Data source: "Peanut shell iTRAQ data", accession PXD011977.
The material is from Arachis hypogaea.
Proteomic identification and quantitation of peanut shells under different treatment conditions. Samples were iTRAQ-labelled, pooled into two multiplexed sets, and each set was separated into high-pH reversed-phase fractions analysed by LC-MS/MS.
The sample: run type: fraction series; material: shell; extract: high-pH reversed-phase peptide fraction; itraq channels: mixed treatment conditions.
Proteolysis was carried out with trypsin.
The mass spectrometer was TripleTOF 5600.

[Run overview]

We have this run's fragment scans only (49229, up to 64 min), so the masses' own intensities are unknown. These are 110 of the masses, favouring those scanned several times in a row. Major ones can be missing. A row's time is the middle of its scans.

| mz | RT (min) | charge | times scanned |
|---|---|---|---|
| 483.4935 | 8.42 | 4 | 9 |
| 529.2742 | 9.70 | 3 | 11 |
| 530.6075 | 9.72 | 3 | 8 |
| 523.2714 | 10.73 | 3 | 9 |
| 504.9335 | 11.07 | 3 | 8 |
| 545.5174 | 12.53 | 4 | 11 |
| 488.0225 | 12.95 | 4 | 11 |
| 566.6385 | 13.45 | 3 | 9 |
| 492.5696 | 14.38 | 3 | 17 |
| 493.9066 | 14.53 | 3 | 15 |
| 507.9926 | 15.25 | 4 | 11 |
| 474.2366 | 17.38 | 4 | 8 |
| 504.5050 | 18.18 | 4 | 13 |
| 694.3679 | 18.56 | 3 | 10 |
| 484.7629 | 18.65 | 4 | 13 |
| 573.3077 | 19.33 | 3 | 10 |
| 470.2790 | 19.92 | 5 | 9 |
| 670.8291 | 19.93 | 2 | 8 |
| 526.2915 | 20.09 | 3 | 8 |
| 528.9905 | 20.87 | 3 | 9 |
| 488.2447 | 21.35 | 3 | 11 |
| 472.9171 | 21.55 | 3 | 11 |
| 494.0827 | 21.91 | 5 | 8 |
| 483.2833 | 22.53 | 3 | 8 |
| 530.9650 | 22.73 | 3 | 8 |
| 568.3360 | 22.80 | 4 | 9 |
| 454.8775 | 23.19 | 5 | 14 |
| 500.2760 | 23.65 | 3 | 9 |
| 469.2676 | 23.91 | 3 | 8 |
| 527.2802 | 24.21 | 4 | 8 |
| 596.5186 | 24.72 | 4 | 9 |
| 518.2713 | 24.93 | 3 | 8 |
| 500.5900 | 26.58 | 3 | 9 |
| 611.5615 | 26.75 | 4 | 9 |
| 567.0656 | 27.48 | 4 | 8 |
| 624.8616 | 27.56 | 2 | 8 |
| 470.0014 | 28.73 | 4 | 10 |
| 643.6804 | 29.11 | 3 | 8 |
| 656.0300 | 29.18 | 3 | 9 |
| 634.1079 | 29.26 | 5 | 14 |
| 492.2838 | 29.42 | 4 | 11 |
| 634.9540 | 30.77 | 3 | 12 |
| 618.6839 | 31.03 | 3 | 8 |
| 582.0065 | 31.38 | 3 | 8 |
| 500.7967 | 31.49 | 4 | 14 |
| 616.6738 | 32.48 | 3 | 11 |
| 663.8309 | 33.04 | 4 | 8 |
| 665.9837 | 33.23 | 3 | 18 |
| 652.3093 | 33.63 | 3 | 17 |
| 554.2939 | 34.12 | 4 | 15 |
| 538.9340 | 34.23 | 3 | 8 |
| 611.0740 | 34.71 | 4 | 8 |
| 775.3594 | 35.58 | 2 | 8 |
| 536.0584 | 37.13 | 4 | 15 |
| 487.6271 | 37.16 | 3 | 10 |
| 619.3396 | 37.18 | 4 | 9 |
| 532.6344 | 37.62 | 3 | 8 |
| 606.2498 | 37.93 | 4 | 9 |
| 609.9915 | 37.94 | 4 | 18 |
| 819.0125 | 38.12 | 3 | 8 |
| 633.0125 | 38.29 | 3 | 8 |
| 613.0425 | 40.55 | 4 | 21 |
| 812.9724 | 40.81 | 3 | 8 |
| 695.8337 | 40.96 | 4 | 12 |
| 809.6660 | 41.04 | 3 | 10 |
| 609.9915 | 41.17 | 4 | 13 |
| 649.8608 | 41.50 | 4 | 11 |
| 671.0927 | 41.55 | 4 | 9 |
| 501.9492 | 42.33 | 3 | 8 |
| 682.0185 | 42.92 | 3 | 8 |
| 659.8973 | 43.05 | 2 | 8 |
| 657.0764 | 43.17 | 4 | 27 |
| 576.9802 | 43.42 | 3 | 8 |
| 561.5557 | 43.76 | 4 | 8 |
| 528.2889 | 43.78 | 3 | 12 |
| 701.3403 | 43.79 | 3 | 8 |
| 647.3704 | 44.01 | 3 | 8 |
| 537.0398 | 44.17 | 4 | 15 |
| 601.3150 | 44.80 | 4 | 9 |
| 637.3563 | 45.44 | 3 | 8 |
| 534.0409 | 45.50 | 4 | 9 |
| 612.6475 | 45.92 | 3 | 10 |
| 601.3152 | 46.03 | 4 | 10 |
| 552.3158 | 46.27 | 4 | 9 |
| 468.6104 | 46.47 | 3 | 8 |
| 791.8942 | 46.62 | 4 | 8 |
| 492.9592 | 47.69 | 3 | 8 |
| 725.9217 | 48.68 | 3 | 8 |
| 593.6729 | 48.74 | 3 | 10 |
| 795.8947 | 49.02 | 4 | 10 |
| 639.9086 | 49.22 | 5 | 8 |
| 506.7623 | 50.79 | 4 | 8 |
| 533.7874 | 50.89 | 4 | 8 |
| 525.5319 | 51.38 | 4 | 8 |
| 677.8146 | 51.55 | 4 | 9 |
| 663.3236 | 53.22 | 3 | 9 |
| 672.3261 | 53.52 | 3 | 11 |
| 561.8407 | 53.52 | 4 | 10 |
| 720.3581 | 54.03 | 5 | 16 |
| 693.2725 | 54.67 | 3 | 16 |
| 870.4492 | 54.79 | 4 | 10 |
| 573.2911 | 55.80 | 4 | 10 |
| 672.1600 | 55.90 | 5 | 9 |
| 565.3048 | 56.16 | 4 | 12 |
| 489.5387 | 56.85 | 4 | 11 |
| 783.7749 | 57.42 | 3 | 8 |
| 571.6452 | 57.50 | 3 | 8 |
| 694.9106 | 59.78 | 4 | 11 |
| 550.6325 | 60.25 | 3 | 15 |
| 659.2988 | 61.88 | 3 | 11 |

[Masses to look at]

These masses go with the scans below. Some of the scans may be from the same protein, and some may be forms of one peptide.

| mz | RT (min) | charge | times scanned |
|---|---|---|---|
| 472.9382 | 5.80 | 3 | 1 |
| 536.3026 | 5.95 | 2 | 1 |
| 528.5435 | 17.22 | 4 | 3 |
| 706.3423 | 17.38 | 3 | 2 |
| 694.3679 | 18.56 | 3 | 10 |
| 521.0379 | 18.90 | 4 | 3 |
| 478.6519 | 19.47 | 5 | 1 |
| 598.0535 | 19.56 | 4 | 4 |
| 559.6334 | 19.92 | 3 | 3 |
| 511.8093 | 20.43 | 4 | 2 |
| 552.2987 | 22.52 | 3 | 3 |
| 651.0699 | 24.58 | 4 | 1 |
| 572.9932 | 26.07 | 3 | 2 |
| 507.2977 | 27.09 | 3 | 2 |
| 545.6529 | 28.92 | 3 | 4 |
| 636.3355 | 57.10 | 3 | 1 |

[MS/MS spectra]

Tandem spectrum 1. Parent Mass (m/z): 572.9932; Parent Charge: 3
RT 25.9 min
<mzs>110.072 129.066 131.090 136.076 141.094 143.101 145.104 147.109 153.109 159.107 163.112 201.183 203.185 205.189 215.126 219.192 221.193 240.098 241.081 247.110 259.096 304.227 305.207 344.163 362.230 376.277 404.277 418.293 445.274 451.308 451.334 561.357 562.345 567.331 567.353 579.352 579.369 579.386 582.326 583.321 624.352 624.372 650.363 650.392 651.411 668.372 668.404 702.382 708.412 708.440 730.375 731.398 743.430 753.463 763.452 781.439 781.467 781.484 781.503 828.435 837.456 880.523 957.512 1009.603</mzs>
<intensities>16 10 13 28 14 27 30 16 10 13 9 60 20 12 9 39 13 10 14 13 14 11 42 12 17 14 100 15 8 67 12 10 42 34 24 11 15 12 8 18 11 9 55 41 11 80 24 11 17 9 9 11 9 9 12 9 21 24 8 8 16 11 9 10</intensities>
Assignment: [iTRAQ8plex]-VYTLVEEQK[iTRAQ8plex]
How sure: 99%
Close rivals: none
Assigned peaks:
136.08: imm. Y
305.21: cleaved tag
376.28: a1
404.28: b1
451.31: y1
561.36: y2-H2O
562.35: y2-NH3
567.33: parent-NH3^3+
567.35: b2
579.37: y2
650.39: b3-H2O
668.40: b3
708.41: y3
763.45: b4-H2O
781.48: b4
837.46: y4
880.52: b5
1009.60: b6

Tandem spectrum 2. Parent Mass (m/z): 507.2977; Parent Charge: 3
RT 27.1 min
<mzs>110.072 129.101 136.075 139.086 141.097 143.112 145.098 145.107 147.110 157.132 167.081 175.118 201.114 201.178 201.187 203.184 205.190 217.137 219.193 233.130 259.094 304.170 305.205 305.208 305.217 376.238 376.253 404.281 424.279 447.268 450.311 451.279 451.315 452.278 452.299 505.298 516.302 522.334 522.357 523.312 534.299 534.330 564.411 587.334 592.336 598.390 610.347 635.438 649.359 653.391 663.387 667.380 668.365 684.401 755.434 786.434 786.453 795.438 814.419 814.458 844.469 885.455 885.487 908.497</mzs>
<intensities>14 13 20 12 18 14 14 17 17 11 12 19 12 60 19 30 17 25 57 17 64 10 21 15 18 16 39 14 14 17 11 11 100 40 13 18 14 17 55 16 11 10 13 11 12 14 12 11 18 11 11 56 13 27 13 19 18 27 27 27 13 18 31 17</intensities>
Assignment: [iTRAQ8plex]-FASGFAIAK[iTRAQ8plex]
How sure: 99%
Close rivals: none
Assigned peaks:
305.21: cleaved tag
424.28: a1
447.27: y6-NH3^2+
451.32: y1
452.28: b1
505.30: b2-H2O
522.36: y2
523.31: b2
592.34: b3-H2O
610.35: b3
635.44: y3
649.36: b4-H2O
667.38: b4
786.45: a5
814.46: b5
885.49: b6

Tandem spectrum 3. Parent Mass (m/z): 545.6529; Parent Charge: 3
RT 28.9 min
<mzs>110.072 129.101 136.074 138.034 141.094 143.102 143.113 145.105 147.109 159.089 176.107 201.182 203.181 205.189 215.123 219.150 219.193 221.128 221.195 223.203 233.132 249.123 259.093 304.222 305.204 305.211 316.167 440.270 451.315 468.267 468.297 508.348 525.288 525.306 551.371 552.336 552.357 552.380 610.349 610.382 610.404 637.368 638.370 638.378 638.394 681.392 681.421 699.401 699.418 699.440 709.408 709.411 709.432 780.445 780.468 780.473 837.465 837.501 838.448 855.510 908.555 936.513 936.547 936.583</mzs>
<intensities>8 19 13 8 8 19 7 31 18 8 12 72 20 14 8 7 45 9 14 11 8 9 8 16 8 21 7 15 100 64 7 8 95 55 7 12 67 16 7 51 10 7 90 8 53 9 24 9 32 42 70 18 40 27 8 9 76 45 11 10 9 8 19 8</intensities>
Assignment: [iTRAQ8plex]-YGLAAGVFTK[iTRAQ8plex]
How sure: 99%
Close rivals: none
Assigned peaks:
136.07: imm. Y
221.13: int(FT-CO)
249.12: int(FT)
305.21: cleaved tag
440.27: a1
451.32: y1
468.27: b1
525.31: b2
552.36: y2
610.38: a3
638.38: b3
681.42: y3-H2O
699.44: y3
709.41: b4
780.45: b5
780.47: y4-H2O
837.47: b6
837.50: y5-H2O
855.51: y5
908.56: y6-H2O
936.55: b7

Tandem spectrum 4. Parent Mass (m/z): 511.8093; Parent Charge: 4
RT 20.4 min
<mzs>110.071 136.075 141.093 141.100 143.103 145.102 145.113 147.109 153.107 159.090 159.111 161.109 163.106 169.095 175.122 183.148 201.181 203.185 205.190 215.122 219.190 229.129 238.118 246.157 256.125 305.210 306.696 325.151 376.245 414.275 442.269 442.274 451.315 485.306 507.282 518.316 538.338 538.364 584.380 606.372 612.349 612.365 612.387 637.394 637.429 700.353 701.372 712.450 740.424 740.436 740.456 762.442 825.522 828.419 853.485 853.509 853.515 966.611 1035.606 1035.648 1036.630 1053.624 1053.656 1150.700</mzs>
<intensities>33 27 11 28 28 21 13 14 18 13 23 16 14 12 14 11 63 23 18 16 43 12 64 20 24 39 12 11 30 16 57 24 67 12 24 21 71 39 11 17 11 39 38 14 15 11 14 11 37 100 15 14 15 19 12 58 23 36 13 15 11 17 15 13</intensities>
Assignment: [iTRAQ8plex]-HAVQLLSPASVVSK[iTRAQ8plex]
How sure: 99%
Close rivals: none
Assigned peaks:
110.07: imm. H
238.12: int(SPA-H2O)
256.13: int(SPA)
305.21: cleaved tag
306.70: b3^2+
414.28: a1
442.27: b1
451.32: y1
485.31: a2
518.32: b7-H2O^2+
538.34: y2
584.38: a3
612.39: b3
637.43: y3
712.45: a4
740.44: b4
825.52: a5
853.52: b5
966.61: b6
1035.61: b7-H2O
1036.63: b7-NH3
1053.62: b7
1150.70: b8

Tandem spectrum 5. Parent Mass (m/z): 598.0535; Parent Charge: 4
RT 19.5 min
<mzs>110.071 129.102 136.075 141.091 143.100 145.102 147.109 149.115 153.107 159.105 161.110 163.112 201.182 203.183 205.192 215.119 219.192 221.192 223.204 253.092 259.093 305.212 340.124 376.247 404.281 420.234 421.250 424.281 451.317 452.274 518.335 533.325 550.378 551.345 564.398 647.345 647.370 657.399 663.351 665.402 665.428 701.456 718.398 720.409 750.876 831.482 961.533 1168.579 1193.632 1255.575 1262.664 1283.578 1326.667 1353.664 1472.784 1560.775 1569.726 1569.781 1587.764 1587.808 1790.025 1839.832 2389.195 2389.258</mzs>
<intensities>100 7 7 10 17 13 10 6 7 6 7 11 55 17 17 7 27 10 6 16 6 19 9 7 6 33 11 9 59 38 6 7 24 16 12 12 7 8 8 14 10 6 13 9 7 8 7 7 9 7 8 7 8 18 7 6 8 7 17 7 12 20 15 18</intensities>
Assignment: [iTRAQ8plex]-FVIDREEC[Carbamidomethyl]FSHDVK[iTRAQ8plex]
How sure: 99%
Close rivals: none
Assigned peaks:
110.07: imm. H
305.21: cleaved tag
340.12: int(SHD)
424.28: a1
451.32: y1
452.27: b1
533.33: b2-H2O
550.38: y2
551.35: b2
665.40: y3
750.88: b9^2+
1193.63: b7
1353.66: b8
1569.78: b10-H2O
1587.76: b10
1839.83: b12
2389.20: parent

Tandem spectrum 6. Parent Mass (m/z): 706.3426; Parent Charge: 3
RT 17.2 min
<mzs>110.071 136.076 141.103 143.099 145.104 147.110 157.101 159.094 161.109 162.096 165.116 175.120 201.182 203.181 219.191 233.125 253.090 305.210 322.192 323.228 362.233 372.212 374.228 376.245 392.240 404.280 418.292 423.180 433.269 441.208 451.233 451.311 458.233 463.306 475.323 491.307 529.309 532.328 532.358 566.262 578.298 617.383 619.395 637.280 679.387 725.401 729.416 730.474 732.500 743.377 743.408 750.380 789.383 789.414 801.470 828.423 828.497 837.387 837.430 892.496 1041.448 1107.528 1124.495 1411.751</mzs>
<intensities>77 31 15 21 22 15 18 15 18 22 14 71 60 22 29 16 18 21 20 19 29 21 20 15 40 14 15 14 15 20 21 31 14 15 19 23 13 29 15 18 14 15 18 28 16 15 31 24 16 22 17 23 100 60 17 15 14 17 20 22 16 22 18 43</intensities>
Assignment: [iTRAQ8plex]-GLGM[Oxidation]NVIAHDPYAPADR
How sure: 99%
Close rivals: none
Assigned peaks:
110.07: imm. H
136.08: imm. Y
175.12: y1
305.21: cleaved tag
322.19: int(IAH)
362.23: b1
441.21: y4-NH3
458.23: y4
475.32: b2
532.33: b3
679.39: b4
729.42: b5-CH4SO
789.38: y7
828.50: b6-CH4SO
892.50: b6
1041.45: y9

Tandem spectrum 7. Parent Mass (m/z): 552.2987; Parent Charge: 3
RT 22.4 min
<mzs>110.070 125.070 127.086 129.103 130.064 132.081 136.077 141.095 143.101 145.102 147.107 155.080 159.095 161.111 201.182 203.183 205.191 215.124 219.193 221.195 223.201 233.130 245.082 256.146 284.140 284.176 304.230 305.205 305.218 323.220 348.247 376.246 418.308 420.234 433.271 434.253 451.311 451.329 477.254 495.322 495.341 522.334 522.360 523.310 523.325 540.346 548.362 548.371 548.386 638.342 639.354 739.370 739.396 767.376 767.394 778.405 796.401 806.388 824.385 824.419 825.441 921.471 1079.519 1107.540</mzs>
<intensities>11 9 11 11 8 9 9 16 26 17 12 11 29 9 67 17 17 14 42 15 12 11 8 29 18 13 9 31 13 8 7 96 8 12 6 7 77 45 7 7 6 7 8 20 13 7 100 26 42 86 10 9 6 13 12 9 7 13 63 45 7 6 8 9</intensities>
Assignment: [iTRAQ8plex]-AFDEGPWPK[iTRAQ8plex]
How sure: 99%
Close rivals: none
Assigned peaks:
305.22: cleaved tag
348.25: a1
376.25: b1
451.31: y1
495.32: a2
523.33: b2
548.37: y2
638.34: b3
639.35: b3 13C
739.40: a4
767.39: b4
806.39: b5-H2O
824.42: b5
921.47: b6
1107.54: b7

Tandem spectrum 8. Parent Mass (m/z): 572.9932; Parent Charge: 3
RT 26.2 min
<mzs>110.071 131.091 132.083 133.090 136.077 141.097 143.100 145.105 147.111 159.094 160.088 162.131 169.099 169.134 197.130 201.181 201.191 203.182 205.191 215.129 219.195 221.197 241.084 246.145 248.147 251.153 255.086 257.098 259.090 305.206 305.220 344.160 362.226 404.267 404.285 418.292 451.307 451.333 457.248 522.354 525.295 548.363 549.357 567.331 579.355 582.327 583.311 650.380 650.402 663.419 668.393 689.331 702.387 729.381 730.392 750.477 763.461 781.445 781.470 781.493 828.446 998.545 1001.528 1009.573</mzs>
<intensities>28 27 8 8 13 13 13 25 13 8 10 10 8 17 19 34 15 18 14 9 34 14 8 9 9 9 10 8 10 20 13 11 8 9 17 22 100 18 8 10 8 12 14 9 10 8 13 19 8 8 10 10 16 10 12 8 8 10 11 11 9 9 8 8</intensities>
Same precursor as scan 1 and at about the same time. Recurring here: that scan's b1, b3, b4, y1 and y2.
Assignment: [iTRAQ8plex]-VYTLVEEQK[iTRAQ8plex]
How sure: 99%
Close rivals: none
Assigned peaks:
136.08: imm. Y
305.21: cleaved tag
404.29: b1
451.31: y1
525.30: y6^2+
567.33: b2
579.36: y2
650.38: b3-H2O
668.39: b3
763.46: b4-H2O
781.47: b4
1009.57: b6

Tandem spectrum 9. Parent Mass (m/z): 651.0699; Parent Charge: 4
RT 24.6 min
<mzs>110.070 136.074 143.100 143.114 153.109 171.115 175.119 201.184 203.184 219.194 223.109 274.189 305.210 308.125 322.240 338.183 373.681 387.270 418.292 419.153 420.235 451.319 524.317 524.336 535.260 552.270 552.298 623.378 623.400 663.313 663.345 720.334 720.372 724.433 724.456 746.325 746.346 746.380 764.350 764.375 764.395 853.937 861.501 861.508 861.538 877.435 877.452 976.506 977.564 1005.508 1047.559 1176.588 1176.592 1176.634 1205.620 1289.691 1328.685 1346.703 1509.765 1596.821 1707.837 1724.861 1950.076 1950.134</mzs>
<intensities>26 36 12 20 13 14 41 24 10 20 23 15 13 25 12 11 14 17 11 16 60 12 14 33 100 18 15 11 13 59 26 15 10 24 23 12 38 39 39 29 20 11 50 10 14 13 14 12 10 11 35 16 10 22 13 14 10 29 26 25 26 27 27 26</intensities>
Assignment: [iTRAQ8plex]-DDQTLQSYGLEADHTVHLVR
How sure: 99%
Close rivals: none
Assigned peaks:
110.07: imm. H
136.07: imm. Y
143.11: int(GL-CO)
171.12: int(GL)
175.12: y1
274.19: y2
305.21: cleaved tag
308.13: int(SYG)
338.18: int(HTV)
387.27: y3
420.24: b1
524.34: y4
535.26: b2
623.40: y5
663.31: b3
724.46: y6
746.35: b4-H2O
746.38: y13-H2O^2+
764.38: b4
853.94: y15-H2O^2+
861.51: y7
877.45: b5
976.51: y8
1005.51: b6
1047.56: y9
1176.59: y10
1205.62: b19-NH3^2+
1289.69: y11
1328.69: y12-H2O
1346.70: y12
1509.77: y13
1596.82: y14
1707.84: y15-NH3
1724.86: y15

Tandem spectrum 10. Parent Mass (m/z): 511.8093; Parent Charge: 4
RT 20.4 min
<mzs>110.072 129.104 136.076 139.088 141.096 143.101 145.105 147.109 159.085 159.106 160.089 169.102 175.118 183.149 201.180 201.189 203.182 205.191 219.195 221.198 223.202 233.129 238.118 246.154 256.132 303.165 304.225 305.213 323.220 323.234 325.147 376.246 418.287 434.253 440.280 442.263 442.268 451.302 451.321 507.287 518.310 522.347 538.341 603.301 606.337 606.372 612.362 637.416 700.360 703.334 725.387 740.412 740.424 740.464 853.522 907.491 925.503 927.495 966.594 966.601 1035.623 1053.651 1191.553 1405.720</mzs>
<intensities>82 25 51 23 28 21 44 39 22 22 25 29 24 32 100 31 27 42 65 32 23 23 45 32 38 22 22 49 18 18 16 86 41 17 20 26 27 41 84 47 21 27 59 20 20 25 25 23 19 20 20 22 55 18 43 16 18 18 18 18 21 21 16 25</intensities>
The same precursor as scan 4 and at about the same time. Recurring here: that scan's b1, b4, b5, b6, y1, y2 and y3.
Assignment: [iTRAQ8plex]-HAVQLLSPASVVSK[iTRAQ8plex]
How sure: 99%
Close rivals: none
Assigned peaks:
110.07: imm. H
238.12: int(SPA-H2O)
256.13: int(SPA)
305.21: cleaved tag
442.26: int(QLLS)
442.27: b1
451.32: y1
518.31: b7-H2O^2+
538.34: y2
612.36: b3
637.42: y3
740.42: b4
853.52: b5
966.60: b6
1035.62: b7-H2O
1053.65: b7

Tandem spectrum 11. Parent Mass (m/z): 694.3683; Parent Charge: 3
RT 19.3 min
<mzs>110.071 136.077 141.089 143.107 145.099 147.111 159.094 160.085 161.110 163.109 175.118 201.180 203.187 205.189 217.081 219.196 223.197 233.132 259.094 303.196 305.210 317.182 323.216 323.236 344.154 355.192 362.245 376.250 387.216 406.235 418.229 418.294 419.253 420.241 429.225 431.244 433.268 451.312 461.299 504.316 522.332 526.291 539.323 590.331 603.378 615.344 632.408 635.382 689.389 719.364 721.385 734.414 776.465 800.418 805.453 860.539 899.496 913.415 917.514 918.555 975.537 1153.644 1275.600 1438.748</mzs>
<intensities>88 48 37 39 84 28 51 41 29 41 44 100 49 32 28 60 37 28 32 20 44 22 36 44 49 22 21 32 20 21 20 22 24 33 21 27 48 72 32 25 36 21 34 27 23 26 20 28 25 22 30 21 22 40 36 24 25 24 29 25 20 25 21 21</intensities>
Assignment: [iTRAQ8plex]-QAVMAIGVDEQPSK[iTRAQ8plex]
How sure: 90%
Close rivals: none
Assigned peaks:
305.21: cleaved tag
433.27: b1
451.31: y1
504.32: b2
603.38: b3
635.38: y3
734.41: b4
805.45: b5
918.56: b6
975.54: b7

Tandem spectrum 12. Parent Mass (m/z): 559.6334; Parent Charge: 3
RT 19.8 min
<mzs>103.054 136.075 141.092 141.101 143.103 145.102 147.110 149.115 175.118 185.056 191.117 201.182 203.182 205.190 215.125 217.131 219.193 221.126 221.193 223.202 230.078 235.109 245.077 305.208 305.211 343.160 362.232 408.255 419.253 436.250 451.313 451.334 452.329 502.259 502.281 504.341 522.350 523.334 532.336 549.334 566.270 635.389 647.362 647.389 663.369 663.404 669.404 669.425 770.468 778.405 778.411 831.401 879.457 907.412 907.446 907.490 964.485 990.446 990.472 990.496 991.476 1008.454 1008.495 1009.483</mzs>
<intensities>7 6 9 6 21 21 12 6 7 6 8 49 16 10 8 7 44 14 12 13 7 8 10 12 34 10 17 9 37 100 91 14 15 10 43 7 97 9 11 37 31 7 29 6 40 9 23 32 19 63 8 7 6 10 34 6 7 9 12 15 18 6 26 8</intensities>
Assignment: [iTRAQ8plex]-MLNDETFAK[iTRAQ8plex]
How sure: 99%
Close rivals: none
Assigned peaks:
230.08: int(ND)
245.08: int(DE)
305.21: cleaved tag
343.16: int(LND)
408.26: a1
436.25: b1
451.31: y1
504.34: y2-H2O
522.35: y2
549.33: b2
635.39: a3
663.37: b3
669.43: y3
770.47: y4
778.41: b4
879.46: a5
907.45: b5
990.50: b6-H2O
991.48: b6-NH3
1008.50: b6
1009.48: b6 13C

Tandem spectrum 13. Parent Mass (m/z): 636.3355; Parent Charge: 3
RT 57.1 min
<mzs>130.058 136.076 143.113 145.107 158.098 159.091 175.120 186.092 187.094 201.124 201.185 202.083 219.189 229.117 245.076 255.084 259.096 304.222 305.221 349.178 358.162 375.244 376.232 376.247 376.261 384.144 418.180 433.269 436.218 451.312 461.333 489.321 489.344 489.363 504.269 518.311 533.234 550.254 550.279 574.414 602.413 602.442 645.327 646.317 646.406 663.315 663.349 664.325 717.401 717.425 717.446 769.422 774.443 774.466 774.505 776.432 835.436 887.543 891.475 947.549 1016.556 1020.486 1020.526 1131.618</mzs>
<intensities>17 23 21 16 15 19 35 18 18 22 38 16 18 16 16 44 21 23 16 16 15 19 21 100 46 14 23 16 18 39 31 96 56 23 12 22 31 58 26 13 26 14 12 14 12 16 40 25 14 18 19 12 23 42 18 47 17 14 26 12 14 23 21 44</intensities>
Assignment: [iTRAQ8plex]-ALIN[Deamidated]GLEDILNSSSR
How sure: 99%
Close rivals: none
Assigned peaks:
158.10: y1-NH3
175.12: y1
201.12: int(IN[Deamidated]-CO)
202.08: int(NS)
229.12: int(IN[Deamidated])
245.08: int(ED)
349.18: y3
358.16: int(LED)
376.25: b1
436.22: y4
461.33: a2
489.34: b2
533.23: y5-NH3
550.25: y5
574.41: a3
602.41: b3
645.33: y6-H2O
646.32: y6-NH3
663.35: y6
717.45: b4
774.47: b5
776.43: y7
887.54: b6
891.48: y8
1016.56: b7
1020.49: y9
1131.62: b8

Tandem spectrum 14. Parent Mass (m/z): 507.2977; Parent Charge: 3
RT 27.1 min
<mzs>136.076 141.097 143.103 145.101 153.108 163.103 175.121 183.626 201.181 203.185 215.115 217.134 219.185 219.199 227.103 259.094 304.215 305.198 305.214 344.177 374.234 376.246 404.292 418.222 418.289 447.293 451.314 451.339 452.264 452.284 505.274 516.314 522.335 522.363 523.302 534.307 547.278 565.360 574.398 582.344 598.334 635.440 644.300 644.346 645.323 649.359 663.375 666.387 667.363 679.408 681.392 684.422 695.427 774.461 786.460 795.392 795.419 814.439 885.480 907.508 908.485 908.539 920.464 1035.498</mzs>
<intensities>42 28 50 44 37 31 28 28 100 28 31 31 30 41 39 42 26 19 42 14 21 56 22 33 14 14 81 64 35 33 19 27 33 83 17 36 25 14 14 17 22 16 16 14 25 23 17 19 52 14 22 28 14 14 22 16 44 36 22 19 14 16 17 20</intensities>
Same precursor as scan 2 and at about the same time. Shared peaks include that scan's b1, b2, b5, b6, y1, y2 and y3.
Assignment: [iTRAQ8plex]-FASGFAIAK[iTRAQ8plex]
How sure: 99%
Close rivals: none
Assigned peaks:
305.21: cleaved tag
451.31: y1
452.28: b1
522.36: y2
523.30: b2
582.34: a3
635.44: y3
649.36: b4-H2O
667.36: b4
814.44: b5
885.48: b6

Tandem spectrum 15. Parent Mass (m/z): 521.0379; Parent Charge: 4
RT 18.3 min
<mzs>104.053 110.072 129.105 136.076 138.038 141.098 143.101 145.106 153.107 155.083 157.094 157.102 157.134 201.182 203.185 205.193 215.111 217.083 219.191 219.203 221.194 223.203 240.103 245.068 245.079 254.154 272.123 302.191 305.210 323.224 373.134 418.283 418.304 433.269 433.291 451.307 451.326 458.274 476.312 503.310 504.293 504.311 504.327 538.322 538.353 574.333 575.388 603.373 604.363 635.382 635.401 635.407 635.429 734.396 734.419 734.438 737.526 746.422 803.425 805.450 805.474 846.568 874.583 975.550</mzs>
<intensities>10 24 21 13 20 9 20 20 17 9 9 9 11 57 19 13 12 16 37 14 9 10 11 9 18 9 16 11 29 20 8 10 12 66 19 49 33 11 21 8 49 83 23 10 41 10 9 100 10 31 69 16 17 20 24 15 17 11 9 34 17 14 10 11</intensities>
Same neutral mass as scan 11, in a different charge state. The peaks in common include that scan's b1, b2, b3, b4, b5 and b7.
Assignment: [iTRAQ8plex]-QAVMAIGVDEQPSK[iTRAQ8plex]
How sure: 99%
Close rivals: none
Assigned peaks:
104.05: imm. M
272.12: int(GVD)
305.21: cleaved tag
373.13: int(DEQ)
433.27: b1
451.33: y1
476.31: a2
504.31: b2
538.35: y2
575.39: a3
603.37: b3
635.40: y3
734.42: b4
746.42: y4-NH3
805.45: b5
975.55: b7

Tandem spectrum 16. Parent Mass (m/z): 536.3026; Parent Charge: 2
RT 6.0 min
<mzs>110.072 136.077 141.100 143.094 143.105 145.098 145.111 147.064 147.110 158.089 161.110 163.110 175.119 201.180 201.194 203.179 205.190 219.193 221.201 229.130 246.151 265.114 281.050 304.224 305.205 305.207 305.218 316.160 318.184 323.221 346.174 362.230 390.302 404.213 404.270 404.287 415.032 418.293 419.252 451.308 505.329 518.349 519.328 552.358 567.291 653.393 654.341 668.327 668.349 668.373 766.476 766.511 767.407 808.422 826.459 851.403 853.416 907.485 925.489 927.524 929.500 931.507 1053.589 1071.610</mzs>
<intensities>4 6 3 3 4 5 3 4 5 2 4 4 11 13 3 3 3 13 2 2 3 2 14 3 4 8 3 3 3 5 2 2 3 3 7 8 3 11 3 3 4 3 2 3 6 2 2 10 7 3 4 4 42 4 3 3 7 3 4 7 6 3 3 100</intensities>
Assignment: [iTRAQ8plex]-VTYASAR
How sure: 99%
Close rivals: none
Assigned peaks:
136.08: imm. Y
158.09: y1-NH3
175.12: y1
229.13: y2-NH3
246.15: y2
305.21: cleaved tag
316.16: y3-NH3
404.21: y4
404.29: b1
505.33: b2
567.29: y5
668.33: y6
668.37: b3
808.42: b5-H2O
826.46: b5
1071.61: parent

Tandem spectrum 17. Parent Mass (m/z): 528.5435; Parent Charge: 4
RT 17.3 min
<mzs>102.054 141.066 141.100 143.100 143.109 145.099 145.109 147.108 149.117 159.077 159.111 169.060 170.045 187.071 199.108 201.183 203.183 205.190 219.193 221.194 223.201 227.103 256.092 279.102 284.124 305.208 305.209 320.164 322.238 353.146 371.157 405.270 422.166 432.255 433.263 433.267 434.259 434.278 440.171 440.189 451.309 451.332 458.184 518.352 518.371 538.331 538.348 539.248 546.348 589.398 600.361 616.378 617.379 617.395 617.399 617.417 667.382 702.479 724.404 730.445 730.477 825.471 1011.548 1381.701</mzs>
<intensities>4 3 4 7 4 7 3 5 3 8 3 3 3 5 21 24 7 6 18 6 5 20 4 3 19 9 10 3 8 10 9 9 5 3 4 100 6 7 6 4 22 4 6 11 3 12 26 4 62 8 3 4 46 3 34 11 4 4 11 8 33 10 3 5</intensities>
Assignment: [iTRAQ8plex]-QLALPEGSSVTGESK[iTRAQ8plex]
How sure: 99%
Close rivals: none
Assigned peaks:
102.05: imm. E
141.07: int(TG-H2O)
159.08: int(TG)
169.06: int(EG-H2O)
187.07: int(EG)
199.11: int(PE-CO)
227.10: int(PE)
284.12: int(PEG)
305.21: cleaved tag
371.16: int(PEGS)
405.27: a1
433.27: b1
434.28: y1-NH3
451.31: y1
458.18: int(PEGSS)
518.35: a2
538.35: y2
546.35: b2
589.40: a3
600.36: b3-NH3
617.40: b3
667.38: y3
702.48: a4
724.40: y4
730.48: b4
825.47: y5
1011.55: y7
1381.70: y11

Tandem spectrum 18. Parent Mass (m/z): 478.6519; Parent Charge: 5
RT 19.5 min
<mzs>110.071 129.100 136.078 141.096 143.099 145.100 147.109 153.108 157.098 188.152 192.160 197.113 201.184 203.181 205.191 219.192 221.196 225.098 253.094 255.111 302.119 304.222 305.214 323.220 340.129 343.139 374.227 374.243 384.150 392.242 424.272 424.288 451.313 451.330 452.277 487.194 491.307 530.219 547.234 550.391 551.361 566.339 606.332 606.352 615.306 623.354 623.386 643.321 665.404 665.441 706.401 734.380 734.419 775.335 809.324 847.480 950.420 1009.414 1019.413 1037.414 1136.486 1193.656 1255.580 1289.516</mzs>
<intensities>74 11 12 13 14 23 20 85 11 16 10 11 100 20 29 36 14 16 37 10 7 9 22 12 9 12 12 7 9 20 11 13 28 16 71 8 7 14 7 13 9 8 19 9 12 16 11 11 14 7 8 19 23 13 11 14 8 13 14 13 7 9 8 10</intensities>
The same neutral mass as scan 5, at another charge and at about the same time. The peaks in common include that scan's b1, b7, y1, y2 and y3.
Assignment: [iTRAQ8plex]-FVIDREEC[Carbamidomethyl]FSHDVK[iTRAQ8plex]
How sure: 90%
Close rivals: none
Assigned peaks:
110.07: imm. H
305.21: cleaved tag
340.13: int(SHD)
424.29: a1
451.31: y1
452.28: b1
487.19: int(FSHD)
530.22: int(DREE)
550.39: y2
551.36: b2
665.40: y3
1193.66: b7

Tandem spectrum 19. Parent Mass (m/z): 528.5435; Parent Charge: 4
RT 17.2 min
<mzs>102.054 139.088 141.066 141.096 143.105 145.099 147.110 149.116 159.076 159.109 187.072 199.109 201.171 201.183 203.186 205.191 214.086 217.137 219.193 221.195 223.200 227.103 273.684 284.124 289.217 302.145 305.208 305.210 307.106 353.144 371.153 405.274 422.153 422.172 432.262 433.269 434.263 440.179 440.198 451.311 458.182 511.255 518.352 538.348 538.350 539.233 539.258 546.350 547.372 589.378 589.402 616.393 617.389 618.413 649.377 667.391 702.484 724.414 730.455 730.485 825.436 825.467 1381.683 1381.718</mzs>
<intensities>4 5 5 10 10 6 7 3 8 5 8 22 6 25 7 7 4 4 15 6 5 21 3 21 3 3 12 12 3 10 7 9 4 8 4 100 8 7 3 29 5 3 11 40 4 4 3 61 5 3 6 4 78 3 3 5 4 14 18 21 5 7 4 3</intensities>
The same precursor as scan 17 and at about the same time. Recurring here: scan 17's b3, b4, y1, y2, y3, y4, y5 and y11.
Assignment: [iTRAQ8plex]-QLALPEGSSVTGESK[iTRAQ8plex]
How sure: 99%
Close rivals: none
Assigned peaks:
102.05: imm. E
141.07: int(TG-H2O)
159.08: int(TG)
187.07: int(EG)
199.11: int(PE-CO)
227.10: int(PE)
284.12: int(PEG)
305.21: cleaved tag
371.15: int(PEGS)
405.27: a1
433.27: b1
451.31: y1
458.18: int(PEGSS)
518.35: a2
538.35: y2
546.35: b2
589.40: a3
617.39: b3
649.38: y3-H2O
667.39: y3
702.48: a4
724.41: y4
730.49: b4
825.47: y5
1381.72: y11

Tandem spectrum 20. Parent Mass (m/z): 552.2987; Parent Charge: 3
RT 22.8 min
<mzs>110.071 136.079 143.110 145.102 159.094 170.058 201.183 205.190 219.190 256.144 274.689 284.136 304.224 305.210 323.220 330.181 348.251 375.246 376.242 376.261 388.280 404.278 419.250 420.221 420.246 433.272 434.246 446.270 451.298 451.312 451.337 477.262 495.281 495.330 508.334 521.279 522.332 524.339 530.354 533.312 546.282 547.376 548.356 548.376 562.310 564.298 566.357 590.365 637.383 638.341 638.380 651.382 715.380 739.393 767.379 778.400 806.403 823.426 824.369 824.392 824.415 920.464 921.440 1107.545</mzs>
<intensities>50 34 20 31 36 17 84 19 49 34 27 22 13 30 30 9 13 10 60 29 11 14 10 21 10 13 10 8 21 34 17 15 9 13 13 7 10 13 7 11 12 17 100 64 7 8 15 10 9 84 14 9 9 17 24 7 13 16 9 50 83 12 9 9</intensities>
The same precursor as scan 7 and at about the same time. Recurring here: scan 7's b1, b3, b4, b5, b7, y1 and y2.
Assignment: [iTRAQ8plex]-AFDEGPWPK[iTRAQ8plex]
How sure: 99%
Close rivals: none
Assigned peaks:
159.09: imm. W
274.69: y2^2+
305.21: cleaved tag
348.25: a1
376.24: b1
451.31: y1
495.33: a2
530.35: y2-H2O
546.28: parent-H2O^3+
548.38: y2
638.34: b3
739.39: a4
767.38: b4
806.40: b5-H2O
824.42: b5
921.44: b6
1107.55: b7

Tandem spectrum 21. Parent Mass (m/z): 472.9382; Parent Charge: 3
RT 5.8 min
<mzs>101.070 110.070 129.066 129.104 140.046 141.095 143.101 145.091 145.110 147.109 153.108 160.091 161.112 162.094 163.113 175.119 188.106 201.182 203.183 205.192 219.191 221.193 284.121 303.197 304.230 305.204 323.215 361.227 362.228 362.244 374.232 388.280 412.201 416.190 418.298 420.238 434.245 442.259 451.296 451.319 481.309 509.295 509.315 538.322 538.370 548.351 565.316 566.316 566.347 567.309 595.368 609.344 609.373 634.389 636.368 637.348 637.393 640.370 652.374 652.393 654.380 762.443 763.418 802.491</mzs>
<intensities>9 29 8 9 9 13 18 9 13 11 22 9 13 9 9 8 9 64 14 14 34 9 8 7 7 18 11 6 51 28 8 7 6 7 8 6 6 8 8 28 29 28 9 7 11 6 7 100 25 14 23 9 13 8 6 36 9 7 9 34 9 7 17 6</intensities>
Assignment: [iTRAQ8plex]-GFGAQGGSK[iTRAQ8plex]
How sure: 95%
Close rivals: none
Assigned peaks:
101.07: imm. Q
305.20: cleaved tag
362.23: b1
451.32: y1
481.31: a2
509.30: b2
538.32: a3
538.37: y2
566.32: b3
567.31: b3 13C
595.37: y3
634.39: y4-H2O
637.35: b4
652.39: y4
762.44: y5-H2O
763.42: y5-NH3

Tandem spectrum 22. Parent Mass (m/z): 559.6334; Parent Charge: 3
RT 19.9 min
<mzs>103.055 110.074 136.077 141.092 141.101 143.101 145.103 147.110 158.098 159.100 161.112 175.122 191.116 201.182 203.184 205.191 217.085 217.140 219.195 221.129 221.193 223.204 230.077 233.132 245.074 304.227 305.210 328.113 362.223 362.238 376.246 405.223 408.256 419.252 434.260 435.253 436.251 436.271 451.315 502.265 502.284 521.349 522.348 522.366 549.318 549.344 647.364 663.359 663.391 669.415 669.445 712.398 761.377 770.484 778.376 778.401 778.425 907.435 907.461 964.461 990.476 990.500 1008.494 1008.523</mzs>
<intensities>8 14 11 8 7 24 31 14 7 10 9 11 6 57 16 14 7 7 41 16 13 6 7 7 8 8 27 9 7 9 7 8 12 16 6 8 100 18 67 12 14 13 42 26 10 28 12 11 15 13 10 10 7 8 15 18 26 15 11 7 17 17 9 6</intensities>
Same precursor as scan 12 and at about the same time. Shared peaks include that scan's b2, b4, b5, b6, y1, y2, y3 and y4.
Assignment: [iTRAQ8plex]-MLNDETFAK[iTRAQ8plex]
How sure: 99%
Close rivals: none
Assigned peaks:
305.21: cleaved tag
408.26: a1
436.25: b1
451.32: y1
521.35: a2
522.35: y2
549.34: b2
663.39: b3
669.42: y3
761.38: b4-NH3
770.48: y4
778.40: b4
907.46: b5
990.48: b6-H2O
1008.49: b6

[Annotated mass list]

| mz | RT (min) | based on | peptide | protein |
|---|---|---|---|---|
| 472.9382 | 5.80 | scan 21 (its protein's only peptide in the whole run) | [iTRAQ8plex]-GFGAQGGSK[iTRAQ8plex] | Nitrogen regulatory protein P-II (A0A444YIU5) (rests on one peptide) |
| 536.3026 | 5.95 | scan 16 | [iTRAQ8plex]-VTYASAR | D-3-phosphoglycerate dehydrogenase (A0A444XV99) |
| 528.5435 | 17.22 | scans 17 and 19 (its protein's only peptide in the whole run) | [iTRAQ8plex]-QLALPEGSSVTGESK[iTRAQ8plex] | very-long-chain (3R)-3-hydroxyacyl-CoA dehydratase (A0A444Y6M9) (rests on one peptide) |
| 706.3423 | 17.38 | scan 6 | [iTRAQ8plex]-GLGM[Oxidation]NVIAHDPYAPADR | D-3-phosphoglycerate dehydrogenase (A0A444XV99) |
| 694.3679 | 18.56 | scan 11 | [iTRAQ8plex]-QAVMAIGVDEQPSK[iTRAQ8plex] | D-3-phosphoglycerate dehydrogenase (A0A444XV99) |
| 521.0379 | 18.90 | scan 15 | [iTRAQ8plex]-QAVMAIGVDEQPSK[iTRAQ8plex] | D-3-phosphoglycerate dehydrogenase (A0A444XV99) |
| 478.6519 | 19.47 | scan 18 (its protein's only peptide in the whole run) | [iTRAQ8plex]-FVIDREEC[Carbamidomethyl]FSHDVK[iTRAQ8plex] | GOLD domain-containing protein (A0A444YFW0) (rests on one peptide) |
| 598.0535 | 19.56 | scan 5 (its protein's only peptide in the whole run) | [iTRAQ8plex]-FVIDREEC[Carbamidomethyl]FSHDVK[iTRAQ8plex] | GOLD domain-containing protein (A0A444YFW0) (rests on one peptide) |
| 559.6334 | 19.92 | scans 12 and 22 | [iTRAQ8plex]-MLNDETFAK[iTRAQ8plex] | D-3-phosphoglycerate dehydrogenase (A0A444XV99) |
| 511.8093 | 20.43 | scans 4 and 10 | [iTRAQ8plex]-HAVQLLSPASVVSK[iTRAQ8plex] | RuvB-like helicase (A0A444XCD3) |
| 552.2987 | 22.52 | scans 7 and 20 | [iTRAQ8plex]-AFDEGPWPK[iTRAQ8plex] | aldehyde dehydrogenase (NAD(+)) (A0A445D0R5) |
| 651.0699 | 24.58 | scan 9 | [iTRAQ8plex]-DDQTLQSYGLEADHTVHLVR | Ubiquitin domain-containing protein (A0A444WUT7) |
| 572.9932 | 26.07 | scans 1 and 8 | [iTRAQ8plex]-VYTLVEEQK[iTRAQ8plex] | Factor of DNA methylation (A0A444XBT6) |
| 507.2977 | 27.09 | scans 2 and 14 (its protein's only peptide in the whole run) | [iTRAQ8plex]-FASGFAIAK[iTRAQ8plex] | Dirigent protein (A0A445E253) (rests on one peptide) |
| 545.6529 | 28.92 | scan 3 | [iTRAQ8plex]-YGLAAGVFTK[iTRAQ8plex] | aldehyde dehydrogenase (NAD(+)) (A0A445D0R5) |
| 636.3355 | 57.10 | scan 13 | [iTRAQ8plex]-ALIN[Deamidated]GLEDILNSSSR | Factor of DNA methylation (A0A444XBT6) |

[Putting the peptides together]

- Scans 1, 8 and 13: 2 peptides of Factor of DNA methylation (Ahy_B09g094640, A0A444XBT6). These scans cover residues 377-385 and 478-492 of its 633 residues.
- Scans 3, 7 and 20: 2 peptides of aldehyde dehydrogenase (NAD(+)) (Ahy_A05g022516, A0A445D0R5). These scans cover residues 103-111 and 466-475 of its 542 residues.
- Scans 6, 11, 12, 15, 16 and 22: 4 peptides of D-3-phosphoglycerate dehydrogenase (Ahy_B09g099960, A0A444XV99). These scans cover residues 217-233, 267-275, 410-416 and 566-579 of its 599 residues.